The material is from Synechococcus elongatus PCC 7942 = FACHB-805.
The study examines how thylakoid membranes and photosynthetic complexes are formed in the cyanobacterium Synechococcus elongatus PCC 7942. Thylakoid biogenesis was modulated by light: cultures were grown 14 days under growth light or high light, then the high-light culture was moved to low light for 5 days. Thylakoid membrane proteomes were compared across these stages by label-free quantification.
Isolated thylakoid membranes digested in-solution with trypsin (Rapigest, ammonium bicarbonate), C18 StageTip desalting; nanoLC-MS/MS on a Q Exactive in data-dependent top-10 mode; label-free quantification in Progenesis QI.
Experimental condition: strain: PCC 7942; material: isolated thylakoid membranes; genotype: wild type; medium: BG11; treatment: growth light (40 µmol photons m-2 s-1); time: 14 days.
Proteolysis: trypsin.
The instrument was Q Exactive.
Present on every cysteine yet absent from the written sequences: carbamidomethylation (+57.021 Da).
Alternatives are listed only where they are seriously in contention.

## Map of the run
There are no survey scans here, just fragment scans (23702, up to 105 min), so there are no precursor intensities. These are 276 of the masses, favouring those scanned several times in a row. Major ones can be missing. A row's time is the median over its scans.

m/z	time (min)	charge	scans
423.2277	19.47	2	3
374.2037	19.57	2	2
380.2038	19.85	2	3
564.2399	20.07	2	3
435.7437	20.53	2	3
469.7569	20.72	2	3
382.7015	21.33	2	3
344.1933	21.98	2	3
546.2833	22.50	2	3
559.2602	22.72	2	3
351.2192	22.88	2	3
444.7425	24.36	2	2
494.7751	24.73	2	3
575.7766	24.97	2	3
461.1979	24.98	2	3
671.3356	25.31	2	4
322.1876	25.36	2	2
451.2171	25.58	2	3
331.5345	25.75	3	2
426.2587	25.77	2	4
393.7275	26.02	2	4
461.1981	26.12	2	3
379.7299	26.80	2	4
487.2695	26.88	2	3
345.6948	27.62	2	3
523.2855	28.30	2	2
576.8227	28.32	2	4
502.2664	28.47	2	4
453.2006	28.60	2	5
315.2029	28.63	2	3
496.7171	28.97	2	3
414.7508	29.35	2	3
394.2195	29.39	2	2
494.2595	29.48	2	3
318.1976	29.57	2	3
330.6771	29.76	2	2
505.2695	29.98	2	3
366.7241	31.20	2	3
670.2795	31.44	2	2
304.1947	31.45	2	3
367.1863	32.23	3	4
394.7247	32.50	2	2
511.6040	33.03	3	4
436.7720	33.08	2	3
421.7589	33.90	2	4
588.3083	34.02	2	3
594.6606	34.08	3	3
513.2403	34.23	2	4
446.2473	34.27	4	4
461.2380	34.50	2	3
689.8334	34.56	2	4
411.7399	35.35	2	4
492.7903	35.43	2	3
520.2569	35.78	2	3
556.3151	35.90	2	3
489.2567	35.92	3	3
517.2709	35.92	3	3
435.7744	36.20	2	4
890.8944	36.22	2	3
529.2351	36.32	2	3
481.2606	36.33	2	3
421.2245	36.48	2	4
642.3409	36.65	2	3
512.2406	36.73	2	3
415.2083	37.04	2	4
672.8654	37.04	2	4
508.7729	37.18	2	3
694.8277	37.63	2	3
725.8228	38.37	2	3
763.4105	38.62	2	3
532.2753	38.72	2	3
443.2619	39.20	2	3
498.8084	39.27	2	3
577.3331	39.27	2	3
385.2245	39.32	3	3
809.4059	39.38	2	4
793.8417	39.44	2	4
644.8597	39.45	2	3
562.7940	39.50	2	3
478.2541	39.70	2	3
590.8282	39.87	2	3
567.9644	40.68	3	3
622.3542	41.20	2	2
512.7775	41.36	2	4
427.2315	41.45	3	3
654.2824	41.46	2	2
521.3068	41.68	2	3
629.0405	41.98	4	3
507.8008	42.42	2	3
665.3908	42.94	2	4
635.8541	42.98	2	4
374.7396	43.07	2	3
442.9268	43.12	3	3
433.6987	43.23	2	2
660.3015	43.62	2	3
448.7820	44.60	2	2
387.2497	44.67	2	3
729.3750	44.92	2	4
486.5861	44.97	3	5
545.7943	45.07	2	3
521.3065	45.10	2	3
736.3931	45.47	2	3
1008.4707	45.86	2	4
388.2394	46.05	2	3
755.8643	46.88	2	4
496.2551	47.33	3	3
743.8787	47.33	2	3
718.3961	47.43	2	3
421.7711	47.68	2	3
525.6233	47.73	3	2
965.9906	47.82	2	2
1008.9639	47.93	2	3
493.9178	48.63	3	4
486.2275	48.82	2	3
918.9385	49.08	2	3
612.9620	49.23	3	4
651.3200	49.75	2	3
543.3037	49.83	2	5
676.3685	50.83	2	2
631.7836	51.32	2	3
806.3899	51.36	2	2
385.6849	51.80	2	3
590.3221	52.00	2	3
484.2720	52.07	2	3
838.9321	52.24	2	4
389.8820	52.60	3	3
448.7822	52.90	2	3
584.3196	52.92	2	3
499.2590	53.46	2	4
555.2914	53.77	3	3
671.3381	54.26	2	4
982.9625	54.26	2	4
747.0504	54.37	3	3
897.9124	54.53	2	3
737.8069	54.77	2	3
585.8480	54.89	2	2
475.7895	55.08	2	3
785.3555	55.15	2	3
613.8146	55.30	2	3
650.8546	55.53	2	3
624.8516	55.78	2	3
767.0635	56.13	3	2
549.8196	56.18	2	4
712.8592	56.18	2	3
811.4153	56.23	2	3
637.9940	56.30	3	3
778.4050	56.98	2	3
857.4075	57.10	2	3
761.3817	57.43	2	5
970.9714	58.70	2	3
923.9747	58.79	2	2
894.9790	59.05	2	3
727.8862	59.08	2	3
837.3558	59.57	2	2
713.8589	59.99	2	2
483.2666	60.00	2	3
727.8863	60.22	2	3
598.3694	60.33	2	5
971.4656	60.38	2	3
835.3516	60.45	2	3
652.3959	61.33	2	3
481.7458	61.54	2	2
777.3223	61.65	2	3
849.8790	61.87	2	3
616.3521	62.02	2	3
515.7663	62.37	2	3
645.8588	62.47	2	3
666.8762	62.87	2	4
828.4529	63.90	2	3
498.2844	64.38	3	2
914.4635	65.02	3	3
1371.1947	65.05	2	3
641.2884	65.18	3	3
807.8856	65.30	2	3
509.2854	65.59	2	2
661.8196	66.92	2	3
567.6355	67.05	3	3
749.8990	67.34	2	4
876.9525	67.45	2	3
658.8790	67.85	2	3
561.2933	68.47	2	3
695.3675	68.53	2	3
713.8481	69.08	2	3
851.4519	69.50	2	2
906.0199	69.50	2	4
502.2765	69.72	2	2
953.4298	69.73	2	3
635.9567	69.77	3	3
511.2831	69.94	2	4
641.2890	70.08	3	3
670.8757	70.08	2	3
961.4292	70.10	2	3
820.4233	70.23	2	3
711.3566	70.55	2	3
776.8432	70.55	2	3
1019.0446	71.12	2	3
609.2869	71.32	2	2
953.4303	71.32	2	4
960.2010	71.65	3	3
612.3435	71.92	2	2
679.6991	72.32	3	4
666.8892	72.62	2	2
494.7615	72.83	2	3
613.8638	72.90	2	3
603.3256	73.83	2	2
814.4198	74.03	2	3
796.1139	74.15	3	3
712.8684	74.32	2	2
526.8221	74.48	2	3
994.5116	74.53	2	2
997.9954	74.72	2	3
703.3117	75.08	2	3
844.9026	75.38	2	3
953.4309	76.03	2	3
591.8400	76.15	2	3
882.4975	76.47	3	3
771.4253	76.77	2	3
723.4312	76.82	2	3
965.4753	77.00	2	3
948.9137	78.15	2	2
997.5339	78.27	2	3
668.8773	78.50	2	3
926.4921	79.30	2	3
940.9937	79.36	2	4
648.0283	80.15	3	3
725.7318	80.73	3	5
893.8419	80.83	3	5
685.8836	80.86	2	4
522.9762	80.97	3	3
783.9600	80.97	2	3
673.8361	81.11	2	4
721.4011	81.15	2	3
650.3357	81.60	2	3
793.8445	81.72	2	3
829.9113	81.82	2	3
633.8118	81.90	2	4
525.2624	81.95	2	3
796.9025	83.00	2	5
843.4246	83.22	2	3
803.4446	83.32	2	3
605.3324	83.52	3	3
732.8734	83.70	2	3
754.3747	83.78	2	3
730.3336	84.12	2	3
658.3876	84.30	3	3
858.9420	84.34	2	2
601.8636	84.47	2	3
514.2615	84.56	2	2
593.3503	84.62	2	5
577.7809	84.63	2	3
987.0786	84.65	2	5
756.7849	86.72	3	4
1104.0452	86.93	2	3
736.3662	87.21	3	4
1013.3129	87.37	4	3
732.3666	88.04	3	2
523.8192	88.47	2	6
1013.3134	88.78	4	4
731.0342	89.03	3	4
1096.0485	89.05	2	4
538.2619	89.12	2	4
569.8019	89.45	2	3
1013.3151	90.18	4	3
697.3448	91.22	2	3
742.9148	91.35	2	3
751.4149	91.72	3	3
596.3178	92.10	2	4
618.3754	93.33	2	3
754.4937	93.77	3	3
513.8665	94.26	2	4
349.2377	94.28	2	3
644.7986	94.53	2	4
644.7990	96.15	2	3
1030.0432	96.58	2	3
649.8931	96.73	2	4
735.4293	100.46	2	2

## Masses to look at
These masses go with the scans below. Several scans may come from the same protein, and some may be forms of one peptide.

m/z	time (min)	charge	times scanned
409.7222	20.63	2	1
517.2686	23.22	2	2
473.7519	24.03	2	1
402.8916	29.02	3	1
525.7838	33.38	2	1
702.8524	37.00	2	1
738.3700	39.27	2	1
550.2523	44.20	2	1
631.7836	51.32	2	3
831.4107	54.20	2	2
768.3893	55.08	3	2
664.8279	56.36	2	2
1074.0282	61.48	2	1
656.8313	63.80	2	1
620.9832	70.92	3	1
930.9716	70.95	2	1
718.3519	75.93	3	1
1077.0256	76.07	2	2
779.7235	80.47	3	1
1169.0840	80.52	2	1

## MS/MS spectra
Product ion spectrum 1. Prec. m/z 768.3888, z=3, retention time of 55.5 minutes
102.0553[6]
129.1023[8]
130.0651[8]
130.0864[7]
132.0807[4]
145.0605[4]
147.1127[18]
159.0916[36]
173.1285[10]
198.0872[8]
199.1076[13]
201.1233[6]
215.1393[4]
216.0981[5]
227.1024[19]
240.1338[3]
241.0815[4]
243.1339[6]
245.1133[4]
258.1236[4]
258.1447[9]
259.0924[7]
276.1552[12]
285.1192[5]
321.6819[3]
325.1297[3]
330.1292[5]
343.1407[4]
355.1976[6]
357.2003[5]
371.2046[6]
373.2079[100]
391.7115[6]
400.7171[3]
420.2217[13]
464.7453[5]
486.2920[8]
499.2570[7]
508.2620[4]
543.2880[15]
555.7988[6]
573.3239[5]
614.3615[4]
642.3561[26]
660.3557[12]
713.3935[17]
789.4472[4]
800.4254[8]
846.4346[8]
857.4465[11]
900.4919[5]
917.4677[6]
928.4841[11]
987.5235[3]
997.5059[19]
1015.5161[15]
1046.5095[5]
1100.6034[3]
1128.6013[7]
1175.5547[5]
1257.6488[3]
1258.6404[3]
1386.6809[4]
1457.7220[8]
Peptide call: RVDTAVASGASLEEAWSSIPEK (almost certain)
Annotated peaks:
y1: 147.1127
y2: 276.1552
y3: 373.2079
y4: 486.2920
y5: 573.3239
y6: 660.3557
y7: 846.4346
y8: 917.4677
y9: 1046.5095
y10: 1175.5547
b3: 371.2046
b5: 543.2880
b6: 642.3561
b6 2+: 321.6819
b7: 713.3935
b7 2+: 357.2003
b8: 800.4254
b8 2+: 400.7171
b9: 857.4465
b10: 928.4841
b10 2+: 464.7453
b11: 1015.5161
b11 2+: 508.2620
b12: 1128.6013
b13: 1257.6488
b14: 1386.6809
b15: 1457.7220
y1-H2O: 129.1023
y1-NH3: 130.0864
y2-H2O: 258.1447
y3-H2O: 355.1976
b8-H2O 2+: 391.7115
b9-H2O 2+: 420.2217
b11-H2O: 997.5059
b11-H2O 2+: 499.2570
b12-H2O 2+: 555.7988
a6: 614.3615
a10: 900.4919
a11: 987.5235
a12: 1100.6034
int(SG): 145.0605
int(SL-CO): 173.1285
int(ASG-H2O): 198.0872
int(PE-CO): 199.1076
int(SL): 201.1233
int(LE-CO): 215.1393
int(ASG): 216.0981
int(PE): 227.1024
int(EE-H2O): 241.0815
int(LE): 243.1339
int(AW): 258.1236
int(EE): 259.0924
int(EEA): 330.1292
E immonium: 102.0553
W immonium: 159.0916

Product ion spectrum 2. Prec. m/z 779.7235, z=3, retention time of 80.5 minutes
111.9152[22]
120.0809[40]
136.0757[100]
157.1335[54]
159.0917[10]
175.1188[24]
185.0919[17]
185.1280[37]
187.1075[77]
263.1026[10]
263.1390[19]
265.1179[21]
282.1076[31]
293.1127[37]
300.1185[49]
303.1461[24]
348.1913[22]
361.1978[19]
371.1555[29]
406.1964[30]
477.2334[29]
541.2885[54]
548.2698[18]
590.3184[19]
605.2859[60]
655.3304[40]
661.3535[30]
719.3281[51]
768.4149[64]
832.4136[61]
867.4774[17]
Peptide call: ALYELAIFDPSDAVLNPM(ox)WR (almost certain)
Annotated peaks:
y1: 175.1188
y2: 361.1978
y4: 605.2859
y4 2+: 303.1461
y5: 719.3281
y6: 832.4136
b2: 185.1280
b3: 348.1913
b4: 477.2334
b5: 590.3184
b6: 661.3535
y4-CH4SO: 541.2885
y5-CH4SO: 655.3304
y6-CH4SO: 768.4149
y7-CH4SO: 867.4774
a2: 157.1335
int(PS): 185.0919
int(FD): 263.1026
int(YE-CO): 265.1179
int(DPS-H2O): 282.1076
int(YE): 293.1127
int(DPS): 300.1185
int(PSDA): 371.1555
int(LYE): 406.1964
F immonium: 120.0809
Y immonium: 136.0757
W immonium: 159.0917

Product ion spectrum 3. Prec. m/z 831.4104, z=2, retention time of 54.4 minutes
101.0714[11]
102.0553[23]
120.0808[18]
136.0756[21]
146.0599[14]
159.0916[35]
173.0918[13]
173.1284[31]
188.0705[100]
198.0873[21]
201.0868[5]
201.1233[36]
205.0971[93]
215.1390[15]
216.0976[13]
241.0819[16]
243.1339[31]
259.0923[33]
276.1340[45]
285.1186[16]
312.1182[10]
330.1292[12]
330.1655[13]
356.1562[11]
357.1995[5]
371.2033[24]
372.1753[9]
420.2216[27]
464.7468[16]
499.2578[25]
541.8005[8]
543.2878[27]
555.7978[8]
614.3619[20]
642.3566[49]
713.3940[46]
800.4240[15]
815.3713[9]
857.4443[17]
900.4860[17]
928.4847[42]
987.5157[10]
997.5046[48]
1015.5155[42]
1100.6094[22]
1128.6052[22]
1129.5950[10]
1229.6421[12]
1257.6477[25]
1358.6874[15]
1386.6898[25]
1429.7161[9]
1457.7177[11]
Compared with scan 1, this peptide measures about 641.34 Da lighter. Shared peaks include that scan's b9, b10, b10 2+, b11, b12, b13, b14 and b15. Shifted by that mass: that scan's y7 to 205.0971 (y1 here), y8 to 276.1340 (y2 here).
Peptide call: RVDTAVASGASLEEAW (almost certain)
Annotated peaks:
y1: 205.0971
y2: 276.1340
b3: 371.2033
b5: 543.2878
b6: 642.3566
b7: 713.3940
b8: 800.4240
b9: 857.4443
b10: 928.4847
b10 2+: 464.7468
b11: 1015.5155
b12: 1128.6052
b13: 1257.6477
b14: 1386.6898
b15: 1457.7177
b9-H2O 2+: 420.2216
b11-H2O: 997.5046
b11-H2O 2+: 499.2578
b12-H2O 2+: 555.7978
a6: 614.3619
a10: 900.4860
a11: 987.5157
a12: 1100.6094
a13: 1229.6421
a14: 1358.6874
int(TA): 173.0918
int(SL-CO): 173.1284
int(ASG-H2O): 198.0873
int(EA): 201.0868
int(SL): 201.1233
int(LE-CO): 215.1390
int(ASG): 216.0976
int(EE-H2O): 241.0819
int(LE): 243.1339
int(EE): 259.0923
int(EEA-H2O): 312.1182
int(EEA): 330.1292
int(SLE): 330.1655
int(LEE): 372.1753
E immonium: 102.0553
W immonium: 159.0916

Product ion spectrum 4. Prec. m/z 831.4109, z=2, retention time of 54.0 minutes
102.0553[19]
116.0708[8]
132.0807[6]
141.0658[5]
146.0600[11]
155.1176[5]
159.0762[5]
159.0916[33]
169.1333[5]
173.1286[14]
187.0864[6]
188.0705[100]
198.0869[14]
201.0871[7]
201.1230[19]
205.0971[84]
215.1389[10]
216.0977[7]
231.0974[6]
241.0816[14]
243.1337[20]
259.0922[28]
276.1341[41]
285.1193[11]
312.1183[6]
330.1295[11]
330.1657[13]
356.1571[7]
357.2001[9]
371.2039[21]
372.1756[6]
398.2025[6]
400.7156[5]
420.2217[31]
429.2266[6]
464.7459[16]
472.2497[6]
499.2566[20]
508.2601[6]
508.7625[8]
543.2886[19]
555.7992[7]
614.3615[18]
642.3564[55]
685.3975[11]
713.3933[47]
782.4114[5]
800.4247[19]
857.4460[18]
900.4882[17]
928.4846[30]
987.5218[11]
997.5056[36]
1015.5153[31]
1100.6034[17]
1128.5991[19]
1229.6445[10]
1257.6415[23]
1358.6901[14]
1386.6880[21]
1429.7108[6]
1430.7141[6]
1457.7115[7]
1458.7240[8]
Same precursor as scan 3 and at about the same time. The peaks in common include that scan's b10 2+, b11, b12, b13, b14, b15, y1 and y2.
Peptide call: RVDTAVASGASLEEAW (almost certain)
Annotated peaks:
y1: 205.0971
y2: 276.1341
b3: 371.2039
b4: 472.2497
b5: 543.2886
b6: 642.3564
b7: 713.3933
b8: 800.4247
b8 2+: 400.7156
b9: 857.4460
b9 2+: 429.2266
b10: 928.4846
b10 2+: 464.7459
b11: 1015.5153
b11 2+: 508.2601
b12: 1128.5991
b13: 1257.6415
b14: 1386.6880
b15: 1457.7115
y1-H2O: 187.0864
b8-H2O: 782.4114
b9-H2O 2+: 420.2217
b11-H2O: 997.5056
b11-H2O 2+: 499.2566
b12-H2O 2+: 555.7992
a6: 614.3615
a7: 685.3975
a10: 900.4882
a11: 987.5218
a12: 1100.6034
a13: 1229.6445
a14: 1358.6901
int(AS-H2O): 141.0658
int(AS): 159.0762
int(SL-CO): 173.1286
int(ASG-H2O): 198.0869
int(EA): 201.0871
int(SL): 201.1230
int(LE-CO): 215.1389
int(ASG): 216.0977
int(EE-CO): 231.0974
int(EE-H2O): 241.0816
int(LE): 243.1337
int(EE): 259.0922
int(EEA-H2O): 312.1183
int(EEA): 330.1295
int(SLE): 330.1657
int(LEE): 372.1756
E immonium: 102.0553
W immonium: 159.0916
b15 iso1: 1458.7240

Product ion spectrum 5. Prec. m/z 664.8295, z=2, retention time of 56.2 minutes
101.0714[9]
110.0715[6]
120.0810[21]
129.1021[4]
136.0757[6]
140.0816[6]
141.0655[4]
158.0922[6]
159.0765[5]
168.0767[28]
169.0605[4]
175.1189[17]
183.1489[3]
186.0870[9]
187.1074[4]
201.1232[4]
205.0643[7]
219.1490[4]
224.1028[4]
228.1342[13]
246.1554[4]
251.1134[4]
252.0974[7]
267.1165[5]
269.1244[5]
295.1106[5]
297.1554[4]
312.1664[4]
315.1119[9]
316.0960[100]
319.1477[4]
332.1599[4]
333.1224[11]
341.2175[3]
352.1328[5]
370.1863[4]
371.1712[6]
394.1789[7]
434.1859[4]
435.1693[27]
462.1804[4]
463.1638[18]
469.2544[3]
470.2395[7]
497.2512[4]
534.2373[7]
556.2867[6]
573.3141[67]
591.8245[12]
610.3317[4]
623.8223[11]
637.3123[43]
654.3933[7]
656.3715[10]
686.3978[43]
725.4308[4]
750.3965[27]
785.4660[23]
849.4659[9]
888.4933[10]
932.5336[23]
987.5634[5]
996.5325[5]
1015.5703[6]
Peptide call: QGM(ox)FVLPFM(ox)AR (almost certain)
Annotated peaks:
y1: 175.1189
y2: 246.1554
y5: 637.3123
y6: 750.3965
y7: 849.4659
y8: 996.5325
b2: 186.0870
b3: 333.1224
y5-CH4SO: 573.3141
y6-CH4SO: 686.3978
y7-CH4SO: 785.4660
y8-CH4SO: 932.5336
b2-H2O: 168.0767
b2-NH3: 169.0605
b3-CH4SO: 269.1244
b3-H2O: 315.1119
b3-NH3: 316.0960
b4-H2O: 462.1804
b4-NH3: 463.1638
a1: 101.0714
a2: 158.0922
int(GM(ox)): 205.0643
int(M(ox)F-CO): 267.1165
int(M(ox)F): 295.1106
int(GM(ox)F): 352.1328
int(M(ox)FV): 394.1789
F immonium: 120.0810

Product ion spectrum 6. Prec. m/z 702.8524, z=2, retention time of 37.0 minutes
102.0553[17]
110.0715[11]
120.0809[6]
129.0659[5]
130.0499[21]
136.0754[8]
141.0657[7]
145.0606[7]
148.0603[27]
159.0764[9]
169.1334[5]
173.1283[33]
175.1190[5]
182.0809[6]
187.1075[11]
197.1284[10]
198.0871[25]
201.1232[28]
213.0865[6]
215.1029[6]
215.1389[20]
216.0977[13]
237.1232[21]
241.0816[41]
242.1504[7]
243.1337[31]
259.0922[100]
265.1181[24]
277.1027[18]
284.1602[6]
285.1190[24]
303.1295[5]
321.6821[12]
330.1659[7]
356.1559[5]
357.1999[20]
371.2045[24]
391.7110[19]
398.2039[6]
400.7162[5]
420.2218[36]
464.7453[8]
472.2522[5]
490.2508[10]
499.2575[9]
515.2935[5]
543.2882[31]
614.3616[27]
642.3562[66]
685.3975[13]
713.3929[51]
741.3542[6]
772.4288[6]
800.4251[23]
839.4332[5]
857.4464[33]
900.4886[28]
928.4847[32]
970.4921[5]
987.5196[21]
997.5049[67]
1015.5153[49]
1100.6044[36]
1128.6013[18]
Relative to scan 3, this peptide measures about 257.12 Da lighter. The peaks in common include scan 3's b6, b7, b8, b9, b10, b10 2+, b11 and b12.
Peptide call: RVDTAVASGASLEE (almost certain)
Annotated peaks:
y1: 148.0603
y2: 277.1027
b3: 371.2045
b4: 472.2522
b5: 543.2882
b6: 642.3562
b7: 713.3929
b7 2+: 357.1999
b8: 800.4251
b8 2+: 400.7162
b9: 857.4464
b10: 928.4847
b10 2+: 464.7453
b11: 1015.5153
b12: 1128.6013
y1-H2O: 130.0499
y2-H2O: 259.0922
b8-H2O 2+: 391.7110
b9-H2O: 839.4332
b9-H2O 2+: 420.2218
b11-H2O: 997.5049
b11-H2O 2+: 499.2575
a5: 515.2935
a6: 614.3616
a7: 685.3975
a8: 772.4288
a10: 900.4886
a11: 987.5196
a12: 1100.6044
int(GA): 129.0659
int(AS-H2O): 141.0657
int(SG): 145.0606
int(AS): 159.0764
int(SL-CO): 173.1283
int(VD-CO): 187.1075
int(ASG-H2O): 198.0871
int(SL): 201.1232
int(VD): 215.1029
int(LE-CO): 215.1389
int(ASG): 216.0977
int(AVA): 242.1504
int(LE): 243.1337
int(SGAS): 303.1295
int(SLE): 330.1659
E immonium: 102.0553

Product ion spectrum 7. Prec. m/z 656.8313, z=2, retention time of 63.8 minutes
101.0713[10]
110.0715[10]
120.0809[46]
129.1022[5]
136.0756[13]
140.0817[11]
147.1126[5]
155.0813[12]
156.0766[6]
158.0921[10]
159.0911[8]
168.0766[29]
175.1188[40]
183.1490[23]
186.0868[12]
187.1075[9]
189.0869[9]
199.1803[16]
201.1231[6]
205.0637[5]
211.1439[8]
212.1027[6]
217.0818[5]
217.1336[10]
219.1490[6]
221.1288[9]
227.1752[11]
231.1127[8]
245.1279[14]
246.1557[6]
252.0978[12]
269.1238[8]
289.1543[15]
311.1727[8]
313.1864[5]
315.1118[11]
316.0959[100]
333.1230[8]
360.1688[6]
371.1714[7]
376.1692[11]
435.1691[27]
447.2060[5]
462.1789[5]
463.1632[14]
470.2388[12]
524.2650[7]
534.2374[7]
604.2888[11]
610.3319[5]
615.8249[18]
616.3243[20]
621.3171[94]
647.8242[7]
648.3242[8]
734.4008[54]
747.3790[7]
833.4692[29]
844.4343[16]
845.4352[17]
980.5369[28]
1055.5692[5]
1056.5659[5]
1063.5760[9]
Against scan 5, the neutral mass is about 16.00 Da lighter. The peaks in common include scan 5's b2, b3, y1 and y2. Shifted by that mass: that scan's y5 to 621.3171, y6 to 734.4008, y7 to 833.4692, y8 to 980.5369.
Peptide call: QGM(ox)FVLPFMAR (almost certain)
Annotated peaks:
y1: 175.1188
y2: 246.1557
y4: 524.2650
y5: 621.3171
y6: 734.4008
y7: 833.4692
y8: 980.5369
b2: 186.0868
b3: 333.1230
y3-NH3: 360.1688
y5-NH3: 604.2888
y9-CH4SO: 1063.5760
b2-H2O: 168.0766
b3-CH4SO: 269.1238
b3-H2O: 315.1118
b3-NH3: 316.0959
b4-H2O: 462.1789
b4-NH3: 463.1632
a1: 101.0713
a2: 158.0921
precursor-H2O 2+: 647.8242
int(LP-CO): 183.1490
int(GM(ox)): 205.0637
int(LP): 211.1439
int(PF-CO): 217.1336
int(PF): 245.1279
int(PFM): 376.1692
int(PFMA): 447.2060
F immonium: 120.0809
precursor-H2O 2+ iso1: 648.3242

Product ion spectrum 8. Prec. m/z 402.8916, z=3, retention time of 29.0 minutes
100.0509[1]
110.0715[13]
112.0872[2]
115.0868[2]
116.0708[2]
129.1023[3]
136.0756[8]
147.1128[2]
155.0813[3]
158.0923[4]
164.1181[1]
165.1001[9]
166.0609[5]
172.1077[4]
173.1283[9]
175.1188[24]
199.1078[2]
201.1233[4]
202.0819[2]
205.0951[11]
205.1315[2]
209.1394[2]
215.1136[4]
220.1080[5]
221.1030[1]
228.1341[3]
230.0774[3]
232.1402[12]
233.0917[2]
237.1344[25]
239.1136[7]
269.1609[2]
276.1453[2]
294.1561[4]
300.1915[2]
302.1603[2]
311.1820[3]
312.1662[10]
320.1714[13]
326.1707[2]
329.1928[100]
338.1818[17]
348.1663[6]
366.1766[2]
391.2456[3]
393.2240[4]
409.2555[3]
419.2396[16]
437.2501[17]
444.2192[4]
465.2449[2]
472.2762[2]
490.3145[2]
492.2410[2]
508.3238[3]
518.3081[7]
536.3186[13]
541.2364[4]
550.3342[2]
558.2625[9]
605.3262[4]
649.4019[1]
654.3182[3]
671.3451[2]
Peptide call: VHTVVLNDPGR (almost certain)
Annotated peaks:
y1: 175.1188
y2: 232.1402
y3: 329.1928
y3 2+: 165.1001
y4: 444.2192
y5: 558.2625
y6: 671.3451
b2: 237.1344
b3: 338.1818
b4: 437.2501
b5: 536.3186
b6: 649.4019
y1-NH3: 158.0923
y2-NH3: 215.1136
y3-H2O: 311.1820
y3-NH3: 312.1662
y5-NH3: 541.2364
y6-NH3: 654.3182
b3-H2O: 320.1714
b4-H2O: 419.2396
b5-H2O: 518.3081
a2: 209.1394
a4: 409.2555
a5: 508.3238
int(PG): 155.0813
int(TV-CO): 173.1283
int(TV): 201.1233
int(ND-CO): 202.0819
int(HT-H2O): 221.1030
int(LN): 228.1341
int(ND): 230.0774
int(HT): 239.1136
int(TVV): 300.1915
H immonium: 110.0715
R-NH3 immonium: 112.0872

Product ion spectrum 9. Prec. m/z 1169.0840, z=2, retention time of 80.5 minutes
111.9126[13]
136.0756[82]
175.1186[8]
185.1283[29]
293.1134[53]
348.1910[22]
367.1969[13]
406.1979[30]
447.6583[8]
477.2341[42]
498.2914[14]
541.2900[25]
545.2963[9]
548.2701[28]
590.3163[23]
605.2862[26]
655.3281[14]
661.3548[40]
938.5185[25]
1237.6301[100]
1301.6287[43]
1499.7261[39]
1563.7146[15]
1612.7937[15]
Same neutral mass as scan 2, at another charge and at about the same time. Recurring here: that scan's b2, b3, b4, b5, b6, y1 and y4.
Peptide call: ALYELAIFDPSDAVLNPM(ox)WR (highly likely)
Annotated peaks:
y1: 175.1186
y4: 605.2862
y11: 1301.6287
y13: 1563.7146
b2: 185.1283
b3: 348.1910
b4: 477.2341
b5: 590.3163
b6: 661.3548
y4-CH4SO: 541.2900
y5-CH4SO: 655.3281
y8-CH4SO: 938.5185
y11-CH4SO: 1237.6301
y13-CH4SO: 1499.7261
int(YE): 293.1134
int(LYE): 406.1979
Y immonium: 136.0756

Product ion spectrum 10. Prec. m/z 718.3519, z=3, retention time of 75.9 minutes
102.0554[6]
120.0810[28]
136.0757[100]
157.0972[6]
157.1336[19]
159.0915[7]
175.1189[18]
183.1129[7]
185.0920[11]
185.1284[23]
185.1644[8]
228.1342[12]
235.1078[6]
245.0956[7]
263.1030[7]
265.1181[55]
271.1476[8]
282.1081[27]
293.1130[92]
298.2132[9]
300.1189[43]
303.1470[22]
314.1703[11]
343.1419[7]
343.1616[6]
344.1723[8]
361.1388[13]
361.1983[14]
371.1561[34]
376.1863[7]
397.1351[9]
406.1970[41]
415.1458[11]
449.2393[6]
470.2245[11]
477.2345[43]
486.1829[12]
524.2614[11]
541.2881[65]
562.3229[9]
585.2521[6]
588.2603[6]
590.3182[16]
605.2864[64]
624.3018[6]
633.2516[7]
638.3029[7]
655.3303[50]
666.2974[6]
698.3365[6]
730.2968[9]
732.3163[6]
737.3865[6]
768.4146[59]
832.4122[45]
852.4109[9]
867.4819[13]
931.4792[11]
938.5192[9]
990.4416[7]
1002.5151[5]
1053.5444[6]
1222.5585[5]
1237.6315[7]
Relative to scan 2, the neutral mass is about 184.11 Da lighter. Recurring here: that scan's y1, y2, y4, y4 2+ and y6. Shifted by that mass: that scan's b4 to 293.1130 (b2 here), b5 to 406.1970 (b3 here), b6 to 477.2345 (b4 here).
Peptide call: YELAIFDPSDAVLNPM(ox)WR (almost certain)
Annotated peaks:
y1: 175.1189
y2: 361.1983
y4: 605.2864
y4 2+: 303.1470
y6: 832.4122
y7: 931.4792
y8: 1002.5151
b2: 293.1130
b3: 406.1970
b4: 477.2345
b5: 590.3182
b6: 737.3865
b7: 852.4109
b11: 1222.5585
y2-NH3: 344.1723
y4-CH4SO: 541.2881
y4-NH3: 588.2603
y4-CH4SO 2+: 271.1476
y5-CH4SO: 655.3303
y6-CH4SO: 768.4146
y7-CH4SO: 867.4819
y8-CH4SO: 938.5192
y9-CH4SO: 1053.5444
y11-CH4SO: 1237.6315
a2: 265.1181
a4: 449.2393
a5: 562.3229
int(PS-CO): 157.0972
int(LA-CO): 157.1336
int(PS): 185.0920
int(LA): 185.1284
int(LN): 228.1342
int(FD-CO): 235.1078
int(PM(ox)): 245.0956
int(FD): 263.1030
int(DPS-H2O): 282.1081
int(LAI): 298.2132
int(DPS): 300.1189
int(ELA): 314.1703
int(PSDA): 371.1561
int(IFD): 376.1863
int(DPSD): 415.1458
int(PSDAV): 470.2245
E immonium: 102.0554
F immonium: 120.0810
Y immonium: 136.0757
W immonium: 159.0915

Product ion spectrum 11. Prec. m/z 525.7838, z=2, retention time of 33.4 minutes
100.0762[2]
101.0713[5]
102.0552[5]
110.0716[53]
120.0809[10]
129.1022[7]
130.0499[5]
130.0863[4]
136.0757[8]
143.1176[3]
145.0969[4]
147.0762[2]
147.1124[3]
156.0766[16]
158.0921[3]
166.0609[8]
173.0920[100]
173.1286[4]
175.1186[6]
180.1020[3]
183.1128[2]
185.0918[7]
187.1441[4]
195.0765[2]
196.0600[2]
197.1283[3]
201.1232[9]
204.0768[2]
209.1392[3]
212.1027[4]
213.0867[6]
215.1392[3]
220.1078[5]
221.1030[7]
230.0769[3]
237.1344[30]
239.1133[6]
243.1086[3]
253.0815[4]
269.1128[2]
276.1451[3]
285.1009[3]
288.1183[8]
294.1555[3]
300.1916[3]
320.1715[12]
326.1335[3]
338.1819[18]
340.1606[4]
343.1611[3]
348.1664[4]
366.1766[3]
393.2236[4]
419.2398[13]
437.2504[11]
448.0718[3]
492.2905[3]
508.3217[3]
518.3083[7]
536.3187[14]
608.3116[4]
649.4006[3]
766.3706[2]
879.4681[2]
Compared with scan 8, this peptide measures about 156.10 Da lighter. Recurring here: scan 8's b2, b3, b4, b5 and b6. Shifted by that mass: that scan's y3 to 173.0920 (y2 here), y4 to 288.1183 (y3 here).
Peptide call: VHTVVLNDPG (almost certain)
Annotated peaks:
y2: 173.0920
y3: 288.1183
b2: 237.1344
b3: 338.1819
b4: 437.2504
b5: 536.3187
b6: 649.4006
b3-H2O: 320.1715
b4-H2O: 419.2398
b5-H2O: 518.3083
a2: 209.1392
a5: 508.3217
int(TV-CO): 173.1286
int(TV-H2O): 183.1128
int(DP-CO): 185.0918
int(TV): 201.1232
int(DP): 213.0867
int(HT-H2O): 221.1030
int(ND): 230.0769
int(HT): 239.1133
int(TVV): 300.1916
int(LND): 343.1611
H immonium: 110.0716

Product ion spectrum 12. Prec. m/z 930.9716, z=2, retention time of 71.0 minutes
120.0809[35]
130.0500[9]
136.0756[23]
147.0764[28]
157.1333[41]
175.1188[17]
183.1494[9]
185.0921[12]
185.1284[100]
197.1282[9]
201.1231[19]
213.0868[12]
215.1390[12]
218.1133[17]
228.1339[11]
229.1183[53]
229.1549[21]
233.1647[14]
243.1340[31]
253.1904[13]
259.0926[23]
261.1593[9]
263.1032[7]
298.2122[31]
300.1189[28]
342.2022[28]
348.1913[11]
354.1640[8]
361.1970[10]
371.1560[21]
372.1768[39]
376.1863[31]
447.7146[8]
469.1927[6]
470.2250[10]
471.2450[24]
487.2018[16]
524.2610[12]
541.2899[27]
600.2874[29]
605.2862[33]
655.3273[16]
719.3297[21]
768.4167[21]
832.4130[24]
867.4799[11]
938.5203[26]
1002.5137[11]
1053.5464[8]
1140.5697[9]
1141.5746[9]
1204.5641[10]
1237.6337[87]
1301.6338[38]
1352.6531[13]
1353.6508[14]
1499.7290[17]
Relative to scan 10, this peptide measures about 292.11 Da lighter. Shared peaks include scan 10's y1, y2, y4, y6 and y8. Shifted by that mass: scan 10's b4 to 185.1284 (b2 here), b5 to 298.2122 (b3 here).
Peptide call: LAIFDPSDAVLNPM(ox)WR (almost certain)
Annotated peaks:
y1: 175.1188
y2: 361.1970
y4: 605.2862
y5: 719.3297
y6: 832.4130
y8: 1002.5137
y11: 1301.6338
b2: 185.1284
b3: 298.2122
y4-CH4SO: 541.2899
y5-CH4SO: 655.3273
y6-CH4SO: 768.4167
y7-CH4SO: 867.4799
y8-CH4SO: 938.5203
y9-CH4SO: 1053.5464
y11-CH4SO: 1237.6337
y12-CH4SO: 1352.6531
y13-CH4SO: 1499.7290
a2: 157.1333
int(DPS): 300.1189
int(PSDA): 371.1560
int(IFD): 376.1863
int(PSDAV): 470.2250
F immonium: 120.0809
y12-CH4SO iso1: 1353.6508

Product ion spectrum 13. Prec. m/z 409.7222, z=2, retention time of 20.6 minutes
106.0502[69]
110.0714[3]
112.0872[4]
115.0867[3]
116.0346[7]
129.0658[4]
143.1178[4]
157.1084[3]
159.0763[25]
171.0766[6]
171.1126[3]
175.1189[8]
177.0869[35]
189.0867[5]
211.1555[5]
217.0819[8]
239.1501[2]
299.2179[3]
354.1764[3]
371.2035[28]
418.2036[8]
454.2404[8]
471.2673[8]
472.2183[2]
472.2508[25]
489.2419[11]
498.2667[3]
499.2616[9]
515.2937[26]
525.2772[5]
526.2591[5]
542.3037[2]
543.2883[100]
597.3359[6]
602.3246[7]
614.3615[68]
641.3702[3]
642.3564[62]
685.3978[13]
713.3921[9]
Against scan 6, the neutral mass is about 586.26 Da lighter. Shared peaks include scan 6's b3, b4, b5, b6 and b7.
Peptide call: RVDTAVAS (almost certain)
Annotated peaks:
y1: 106.0502
y2: 177.0869
b3: 371.2035
b4: 472.2508
b5: 543.2883
b6: 642.3564
b7: 713.3921
y2-H2O: 159.0763
b2-NH3: 239.1501
b3-NH3: 354.1764
b4-H2O: 454.2404
b5-H2O: 525.2772
b5-NH3: 526.2591
a5: 515.2937
a6: 614.3615
a7: 685.3978
int(AV-CO): 143.1178
int(AV): 171.1126
int(DT-CO): 189.0867
int(DT): 217.0819
R-NH3 immonium: 112.0872

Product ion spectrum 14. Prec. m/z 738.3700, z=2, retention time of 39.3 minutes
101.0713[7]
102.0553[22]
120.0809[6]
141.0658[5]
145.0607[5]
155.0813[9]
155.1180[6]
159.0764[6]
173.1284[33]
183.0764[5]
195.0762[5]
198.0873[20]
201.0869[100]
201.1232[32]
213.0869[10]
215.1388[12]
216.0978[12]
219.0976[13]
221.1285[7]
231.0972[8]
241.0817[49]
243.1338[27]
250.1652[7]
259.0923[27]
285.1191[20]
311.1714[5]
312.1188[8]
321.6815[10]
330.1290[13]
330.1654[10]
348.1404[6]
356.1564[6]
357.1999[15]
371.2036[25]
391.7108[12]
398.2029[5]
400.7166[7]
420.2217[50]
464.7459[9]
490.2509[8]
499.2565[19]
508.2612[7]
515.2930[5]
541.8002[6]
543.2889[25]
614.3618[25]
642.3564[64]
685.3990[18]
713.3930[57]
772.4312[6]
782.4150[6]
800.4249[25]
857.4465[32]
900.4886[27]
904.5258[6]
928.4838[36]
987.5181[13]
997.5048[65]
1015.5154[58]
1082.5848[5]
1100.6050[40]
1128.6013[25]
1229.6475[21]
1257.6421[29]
Compared with scan 6, this peptide measures about 71.04 Da heavier. Recurring here: scan 6's b7 2+, b8, b8 2+, b9, b10, b10 2+, b11 and b12. Moved by the same mass: scan 6's y1 to 219.0976 (y2 here), y2 to 348.1404 (y3 here).
Peptide call: RVDTAVASGASLEEA (almost certain)
Annotated peaks:
y2: 219.0976
y3: 348.1404
b3: 371.2036
b5: 543.2889
b6: 642.3564
b7: 713.3930
b7 2+: 357.1999
b8: 800.4249
b8 2+: 400.7166
b9: 857.4465
b10: 928.4838
b10 2+: 464.7459
b11: 1015.5154
b11 2+: 508.2612
b12: 1128.6013
b13: 1257.6421
y2-H2O: 201.0869
y3-H2O: 330.1290
b8-H2O: 782.4150
b8-H2O 2+: 391.7108
b9-H2O 2+: 420.2217
b11-H2O: 997.5048
b11-H2O 2+: 499.2565
a5: 515.2930
a6: 614.3618
a7: 685.3990
a8: 772.4312
a10: 900.4886
a11: 987.5181
a12: 1100.6050
a13: 1229.6475
int(AS-H2O): 141.0658
int(SG): 145.0607
int(AS): 159.0764
int(SL-CO): 173.1284
int(ASG-H2O): 198.0873
int(SL): 201.1232
int(LE-CO): 215.1388
int(ASG): 216.0978
int(EE-CO): 231.0972
int(EE-H2O): 241.0817
int(LE): 243.1338
int(EE): 259.0923
int(SLE): 330.1654
E immonium: 102.0553

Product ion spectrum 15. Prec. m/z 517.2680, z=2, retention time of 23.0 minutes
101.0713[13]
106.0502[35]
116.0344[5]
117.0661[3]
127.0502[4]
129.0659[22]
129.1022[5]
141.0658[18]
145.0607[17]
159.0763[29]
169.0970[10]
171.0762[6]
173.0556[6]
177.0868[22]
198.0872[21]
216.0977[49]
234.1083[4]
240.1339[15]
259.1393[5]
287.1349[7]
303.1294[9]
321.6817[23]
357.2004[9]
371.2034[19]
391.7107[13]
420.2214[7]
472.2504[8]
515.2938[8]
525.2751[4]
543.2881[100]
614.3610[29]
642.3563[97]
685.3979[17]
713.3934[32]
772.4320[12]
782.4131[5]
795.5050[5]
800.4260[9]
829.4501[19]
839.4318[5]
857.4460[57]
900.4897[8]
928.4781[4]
Compared with scan 13, the neutral mass is about 215.09 Da heavier. Recurring here: that scan's b3, b4, b5, b6, b7, y1 and y2.
Peptide call: RVDTAVASGAS (almost certain)
Annotated peaks:
y1: 106.0502
y2: 177.0868
y3: 234.1083
b3: 371.2034
b4: 472.2504
b5: 543.2881
b6: 642.3563
b6 2+: 321.6817
b7: 713.3934
b7 2+: 357.2004
b8: 800.4260
b9: 857.4460
b10: 928.4781
y2-H2O: 159.0763
y3-H2O: 216.0977
y4-H2O: 303.1294
b5-H2O: 525.2751
b8-H2O: 782.4131
b8-H2O 2+: 391.7107
b9-H2O: 839.4318
b9-H2O 2+: 420.2214
a5: 515.2938
a6: 614.3610
a7: 685.3979
a8: 772.4320
a9: 829.4501
a10: 900.4897
int(GA-CO): 101.0713
int(SG-CO): 117.0661
int(SG-H2O): 127.0502
int(GA): 129.0659
int(SG): 145.0607
int(ASGA): 287.1349

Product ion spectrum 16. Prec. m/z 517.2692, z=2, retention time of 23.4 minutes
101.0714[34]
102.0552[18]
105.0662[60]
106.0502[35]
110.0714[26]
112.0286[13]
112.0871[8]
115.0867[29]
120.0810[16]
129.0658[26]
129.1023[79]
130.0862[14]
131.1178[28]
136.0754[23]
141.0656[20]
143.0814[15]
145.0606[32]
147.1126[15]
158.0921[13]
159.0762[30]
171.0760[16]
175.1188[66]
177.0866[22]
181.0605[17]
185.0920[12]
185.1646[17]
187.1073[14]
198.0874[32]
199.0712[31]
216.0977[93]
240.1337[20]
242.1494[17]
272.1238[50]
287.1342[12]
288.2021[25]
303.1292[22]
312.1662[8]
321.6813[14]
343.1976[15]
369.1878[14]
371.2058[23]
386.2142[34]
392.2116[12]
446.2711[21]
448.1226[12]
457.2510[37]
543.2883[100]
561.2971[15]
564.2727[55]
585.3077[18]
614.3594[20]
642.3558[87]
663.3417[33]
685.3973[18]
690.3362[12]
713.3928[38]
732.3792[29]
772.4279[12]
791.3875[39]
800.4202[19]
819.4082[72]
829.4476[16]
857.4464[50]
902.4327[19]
The same precursor as scan 15 and at about the same time. Recurring here: scan 15's b5, b6, b6 2+, b7, b8, b9, y1 and y2.
Peptide call: RVDTAVASGAS (almost certain)
Annotated peaks:
y1: 106.0502
y2: 177.0866
b3: 371.2058
b5: 543.2883
b6: 642.3558
b6 2+: 321.6813
b7: 713.3928
b8: 800.4202
b9: 857.4464
y2-H2O: 159.0762
y3-H2O: 216.0977
y4-H2O: 303.1292
a6: 614.3594
a7: 685.3973
a8: 772.4279
a9: 829.4476
int(AVA): 242.1494
int(ASGA): 287.1342
int(TAVA): 343.1976
R-NH3 immonium: 112.0871

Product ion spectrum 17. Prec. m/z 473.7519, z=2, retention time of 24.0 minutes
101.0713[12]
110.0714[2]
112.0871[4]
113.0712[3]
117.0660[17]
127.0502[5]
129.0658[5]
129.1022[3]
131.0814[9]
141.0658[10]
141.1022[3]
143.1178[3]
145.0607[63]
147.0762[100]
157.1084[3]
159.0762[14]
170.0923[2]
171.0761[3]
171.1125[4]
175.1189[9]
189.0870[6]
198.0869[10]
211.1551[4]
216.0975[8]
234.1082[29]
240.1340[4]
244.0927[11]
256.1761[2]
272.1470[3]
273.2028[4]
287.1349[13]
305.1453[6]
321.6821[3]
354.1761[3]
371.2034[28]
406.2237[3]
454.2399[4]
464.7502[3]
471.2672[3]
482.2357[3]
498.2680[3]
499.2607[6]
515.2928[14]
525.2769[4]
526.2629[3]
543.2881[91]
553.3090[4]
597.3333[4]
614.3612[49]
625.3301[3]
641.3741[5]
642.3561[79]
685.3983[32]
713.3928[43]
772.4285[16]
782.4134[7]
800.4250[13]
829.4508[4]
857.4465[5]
Against scan 15, this peptide measures about 87.03 Da lighter. The peaks in common include scan 15's b3, b5, b6, b6 2+, b7, b8 and b9. Moved by the same mass: that scan's y3 to 147.0762 (y2 here).
Peptide call: RVDTAVASGA (almost certain)
Annotated peaks:
y2: 147.0762
y3: 234.1082
y4: 305.1453
b2: 256.1761
b3: 371.2034
b5: 543.2881
b5 2+: 272.1470
b6: 642.3561
b6 2+: 321.6821
b7: 713.3928
b8: 800.4250
b9: 857.4465
y2-H2O: 129.0658
y3-H2O: 216.0975
y4-H2O: 287.1349
b3-NH3: 354.1761
b4-H2O: 454.2399
b5-H2O: 525.2769
b5-NH3: 526.2629
b6-NH3: 625.3301
b8-H2O: 782.4134
a5: 515.2928
a6: 614.3612
a7: 685.3983
a8: 772.4285
a9: 829.4508
precursor-H2O 2+: 464.7502
int(SG-CO): 117.0660
int(SG-H2O): 127.0502
int(AS-CO): 131.0814
int(AS-H2O): 141.0658
int(AV-CO): 143.1178
int(SG): 145.0607
int(AS): 159.0762
int(AV): 171.1125
R-NH3 immonium: 112.0871

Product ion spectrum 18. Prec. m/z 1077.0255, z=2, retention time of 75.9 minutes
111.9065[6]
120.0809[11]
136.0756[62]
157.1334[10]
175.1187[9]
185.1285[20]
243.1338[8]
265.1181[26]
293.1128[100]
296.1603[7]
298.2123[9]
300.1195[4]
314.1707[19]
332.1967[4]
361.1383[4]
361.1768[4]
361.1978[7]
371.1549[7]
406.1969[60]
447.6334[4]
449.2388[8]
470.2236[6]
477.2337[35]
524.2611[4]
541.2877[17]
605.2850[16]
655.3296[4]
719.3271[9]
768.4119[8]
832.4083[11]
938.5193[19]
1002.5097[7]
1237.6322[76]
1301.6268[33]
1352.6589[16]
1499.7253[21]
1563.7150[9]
Same neutral mass as scan 10, at another charge and at about the same time. Shared peaks include scan 10's b2, b3, b4, y1, y2, y4, y6 and y8.
Peptide call: YELAIFDPSDAVLNPM(ox)WR (almost certain)
Annotated peaks:
y1: 175.1187
y2: 361.1978
y4: 605.2850
y5: 719.3271
y6: 832.4083
y8: 1002.5097
y11: 1301.6268
y13: 1563.7150
b2: 293.1128
b3: 406.1969
b4: 477.2337
y4-CH4SO: 541.2877
y5-CH4SO: 655.3296
y6-CH4SO: 768.4119
y8-CH4SO: 938.5193
y11-CH4SO: 1237.6322
y12-CH4SO: 1352.6589
y13-CH4SO: 1499.7253
a2: 265.1181
a4: 449.2388
int(LA-CO): 157.1334
int(LA): 185.1285
int(EL): 243.1338
int(ELA-H2O): 296.1603
int(LAI): 298.2123
int(DPS): 300.1195
int(ELA): 314.1707
int(AIF): 332.1967
int(PSDA): 371.1549
int(PSDAV): 470.2236
F immonium: 120.0809
Y immonium: 136.0756

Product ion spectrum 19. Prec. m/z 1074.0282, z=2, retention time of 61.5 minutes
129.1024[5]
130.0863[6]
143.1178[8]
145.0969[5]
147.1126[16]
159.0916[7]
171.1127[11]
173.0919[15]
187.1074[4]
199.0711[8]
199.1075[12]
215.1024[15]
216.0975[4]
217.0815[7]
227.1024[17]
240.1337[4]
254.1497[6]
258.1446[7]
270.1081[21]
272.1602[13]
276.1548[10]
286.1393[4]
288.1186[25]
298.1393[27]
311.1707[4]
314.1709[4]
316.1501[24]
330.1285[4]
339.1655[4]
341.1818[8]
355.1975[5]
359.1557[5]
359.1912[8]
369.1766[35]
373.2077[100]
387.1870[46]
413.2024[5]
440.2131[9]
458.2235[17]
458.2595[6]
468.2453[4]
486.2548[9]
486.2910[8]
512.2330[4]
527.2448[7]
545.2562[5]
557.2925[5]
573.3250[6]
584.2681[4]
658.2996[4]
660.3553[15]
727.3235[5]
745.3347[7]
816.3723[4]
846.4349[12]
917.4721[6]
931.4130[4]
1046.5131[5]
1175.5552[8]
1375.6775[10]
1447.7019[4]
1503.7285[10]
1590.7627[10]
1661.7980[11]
Relative to scan 1, the neutral mass is about 156.10 Da lighter. Recurring here: scan 1's y3, y4, y5, y6, y7, y8, y9 and y10. Shifted by that mass: scan 1's b3 to 215.1024 (b2 here), b5 to 387.1870 (b4 here), b6 to 486.2548 (b5 here), b7 to 557.2925 (b6 here).
Peptide call: VDTAVASGASLEEAWSSIPEK (almost certain)
Annotated peaks:
y1: 147.1126
y2: 276.1548
y3: 373.2077
y4: 486.2910
y5: 573.3250
y6: 660.3553
y7: 846.4349
y8: 917.4721
y9: 1046.5131
y10: 1175.5552
y12: 1375.6775
y14: 1503.7285
y15: 1590.7627
b2: 215.1024
b3: 316.1501
b4: 387.1870
b5: 486.2548
b6: 557.2925
y1-H2O: 129.1024
y1-NH3: 130.0863
y2-H2O: 258.1446
y3-H2O: 355.1975
b3-H2O: 298.1393
b4-H2O: 369.1766
b5-H2O: 468.2453
a2: 187.1074
a4: 359.1912
a5: 458.2595
int(AV-CO): 143.1178
int(TA-CO): 145.0969
int(AV): 171.1127
int(TA): 173.0919
int(DT-H2O): 199.0711
int(PE-CO): 199.1075
int(ASG): 216.0975
int(DT): 217.0815
int(PE): 227.1024
int(TAV-H2O): 254.1497
int(DTA-H2O): 270.1081
int(TAV): 272.1602
int(DTA): 288.1186
int(EEA): 330.1285
W immonium: 159.0916

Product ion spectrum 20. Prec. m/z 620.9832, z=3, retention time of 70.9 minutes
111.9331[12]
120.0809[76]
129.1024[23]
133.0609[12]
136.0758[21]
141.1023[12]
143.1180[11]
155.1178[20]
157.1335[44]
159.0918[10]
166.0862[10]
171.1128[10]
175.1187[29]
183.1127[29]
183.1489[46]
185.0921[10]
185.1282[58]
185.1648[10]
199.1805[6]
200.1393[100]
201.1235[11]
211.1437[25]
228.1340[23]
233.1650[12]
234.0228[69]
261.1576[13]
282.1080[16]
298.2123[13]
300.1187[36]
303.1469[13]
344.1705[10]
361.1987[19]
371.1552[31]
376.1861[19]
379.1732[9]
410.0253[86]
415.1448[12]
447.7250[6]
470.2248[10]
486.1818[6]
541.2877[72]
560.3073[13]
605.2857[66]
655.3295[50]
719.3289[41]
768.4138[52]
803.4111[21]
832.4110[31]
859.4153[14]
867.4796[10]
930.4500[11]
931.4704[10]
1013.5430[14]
The same neutral mass as scan 12, at another charge and at about the same time. The peaks in common include scan 12's b2, b3, y1, y2, y4, y5 and y6.
Peptide call: LAIFDPSDAVLNPM(ox)WR (almost certain)
Annotated peaks:
y1: 175.1187
y2: 361.1987
y4: 605.2857
y4 2+: 303.1469
y5: 719.3289
y6: 832.4110
b2: 185.1282
b3: 298.2123
b5: 560.3073
b8: 859.4153
b9: 930.4500
y2-NH3: 344.1705
y4-CH4SO: 541.2877
y5-CH4SO: 655.3295
y6-CH4SO: 768.4138
y7-CH4SO: 867.4796
a2: 157.1335
int(DPS-H2O): 282.1080
int(DPS): 300.1187
int(PSDA): 371.1552
int(IFD): 376.1861
int(DPSD): 415.1448
int(PSDAV): 470.2248
F immonium: 120.0809
W immonium: 159.0918

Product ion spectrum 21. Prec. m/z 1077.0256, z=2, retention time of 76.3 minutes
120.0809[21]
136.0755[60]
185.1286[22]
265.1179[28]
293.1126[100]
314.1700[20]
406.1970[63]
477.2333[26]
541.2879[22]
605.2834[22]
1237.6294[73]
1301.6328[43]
The same precursor as scan 18 and at about the same time. Recurring here: scan 18's b2, b3, b4, y4 and y11.
Peptide call: YELAIFDPSDAVLNPM(ox)WR (highly likely)
Annotated peaks:
y4: 605.2834
y11: 1301.6328
b2: 293.1126
b3: 406.1970
b4: 477.2333
y4-CH4SO: 541.2879
y11-CH4SO: 1237.6294
a2: 265.1179
int(LA): 185.1286
int(ELA): 314.1700
F immonium: 120.0809
Y immonium: 136.0755

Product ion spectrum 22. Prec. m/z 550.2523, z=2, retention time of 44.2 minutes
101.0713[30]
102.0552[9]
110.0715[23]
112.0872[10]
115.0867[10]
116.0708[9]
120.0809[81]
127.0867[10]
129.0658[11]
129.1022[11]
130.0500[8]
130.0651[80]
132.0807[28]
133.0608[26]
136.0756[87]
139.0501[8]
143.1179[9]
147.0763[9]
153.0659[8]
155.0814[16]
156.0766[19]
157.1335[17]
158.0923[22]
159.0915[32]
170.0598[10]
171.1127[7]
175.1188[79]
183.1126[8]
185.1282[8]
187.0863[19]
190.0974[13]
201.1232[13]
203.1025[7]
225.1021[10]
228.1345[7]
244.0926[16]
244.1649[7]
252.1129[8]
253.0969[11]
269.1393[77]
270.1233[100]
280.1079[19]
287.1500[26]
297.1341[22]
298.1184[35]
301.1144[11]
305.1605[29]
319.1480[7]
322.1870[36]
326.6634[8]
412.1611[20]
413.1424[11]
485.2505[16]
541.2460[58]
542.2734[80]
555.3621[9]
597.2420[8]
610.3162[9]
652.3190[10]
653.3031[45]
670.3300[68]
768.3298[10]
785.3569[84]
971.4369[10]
Peptide call: QWDQGYFR (almost certain)
Annotated peaks:
y1: 175.1188
y2: 322.1870
y3: 485.2505
y4: 542.2734
y5: 670.3300
y6: 785.3569
y7: 971.4369
y1-NH3: 158.0923
y2-NH3: 305.1605
y5-NH3: 653.3031
y6-NH3: 768.3298
b2-H2O: 297.1341
b2-NH3: 298.1184
b3-H2O: 412.1611
b3-NH3: 413.1424
b5-H2O: 597.2420
a1: 101.0713
a2: 287.1500
precursor-H2O 2+: 541.2460
int(DQ): 244.0926
int(DQG): 301.1144
R-NH3 immonium: 112.0872
F immonium: 120.0809
Y immonium: 136.0756
W immonium: 159.0915

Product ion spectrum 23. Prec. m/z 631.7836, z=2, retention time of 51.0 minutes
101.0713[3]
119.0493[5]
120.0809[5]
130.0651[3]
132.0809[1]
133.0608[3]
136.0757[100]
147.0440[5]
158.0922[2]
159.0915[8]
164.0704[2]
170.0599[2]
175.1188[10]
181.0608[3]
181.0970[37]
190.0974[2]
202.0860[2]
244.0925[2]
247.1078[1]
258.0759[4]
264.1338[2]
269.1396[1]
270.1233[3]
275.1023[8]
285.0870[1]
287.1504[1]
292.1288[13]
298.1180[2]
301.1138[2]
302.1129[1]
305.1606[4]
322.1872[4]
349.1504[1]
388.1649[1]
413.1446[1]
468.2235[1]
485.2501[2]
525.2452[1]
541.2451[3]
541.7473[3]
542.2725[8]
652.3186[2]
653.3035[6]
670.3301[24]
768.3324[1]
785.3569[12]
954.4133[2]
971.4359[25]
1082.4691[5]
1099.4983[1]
Against scan 22, this peptide measures about 163.06 Da heavier. The peaks in common include scan 22's y1, y2, y3, y4, y5, y6 and y7.
Peptide call: YQWDQGYFR (almost certain)
Annotated peaks:
y1: 175.1188
y2: 322.1872
y3: 485.2501
y4: 542.2725
y5: 670.3301
y6: 785.3569
y7: 971.4359
y8: 1099.4983
b2: 292.1288
y1-NH3: 158.0922
y2-NH3: 305.1606
y3-NH3: 468.2235
y4-NH3: 525.2452
y5-NH3: 653.3035
y6-NH3: 768.3324
y7-NH3: 954.4133
y8-NH3: 1082.4691
y8-H2O 2+: 541.2451
b2-NH3: 275.1023
a2: 264.1338
int(DQ): 244.0925
int(DQG): 301.1138
int(WD): 302.1129
int(QGY): 349.1504
Q immonium: 101.0713
F immonium: 120.0809
Y immonium: 136.0757
W immonium: 159.0915
y8-H2O 2+ iso1: 541.7473

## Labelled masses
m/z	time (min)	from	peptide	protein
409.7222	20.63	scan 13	RVDTAVAS	psbB
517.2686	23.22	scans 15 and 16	RVDTAVASGAS	psbB
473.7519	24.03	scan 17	RVDTAVASGA	psbB
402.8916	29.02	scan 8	VHTVVLNDPGR	psbB
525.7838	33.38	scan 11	VHTVVLNDPG	psbB
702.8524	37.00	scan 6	RVDTAVASGASLEE	psbB
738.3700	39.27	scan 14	RVDTAVASGASLEEA	psbB
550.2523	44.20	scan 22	QWDQGYFR	psbB
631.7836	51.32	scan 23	YQWDQGYFR	psbB
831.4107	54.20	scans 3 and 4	RVDTAVASGASLEEAW	psbB
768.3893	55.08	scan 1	RVDTAVASGASLEEAWSSIPEK	psbB
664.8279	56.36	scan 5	QGM(ox)FVLPFM(ox)AR	psbB
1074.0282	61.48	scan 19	VDTAVASGASLEEAWSSIPEK	psbB
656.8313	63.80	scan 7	QGM(ox)FVLPFMAR	psbB
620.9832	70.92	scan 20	LAIFDPSDAVLNPM(ox)WR	psbB
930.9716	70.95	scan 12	LAIFDPSDAVLNPM(ox)WR	psbB
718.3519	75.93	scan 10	YELAIFDPSDAVLNPM(ox)WR	psbB
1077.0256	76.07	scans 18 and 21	YELAIFDPSDAVLNPM(ox)WR	psbB
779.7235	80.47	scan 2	ALYELAIFDPSDAVLNPM(ox)WR	psbB
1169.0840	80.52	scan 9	ALYELAIFDPSDAVLNPM(ox)WR	psbB

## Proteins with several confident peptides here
- Scans 1, 2, 3, 4, 5, 6, 7, 8, 9, 10, 11, 12, 13, 14, 15, 16, 17, 18, 19, 20, 21, 22 and 23: 16 peptides of Photosystem II CP47 reaction center protein (psbB, P31094). These scans cover residues 8-18, 38-68, 273-281 and 287-308 of its 508 residues.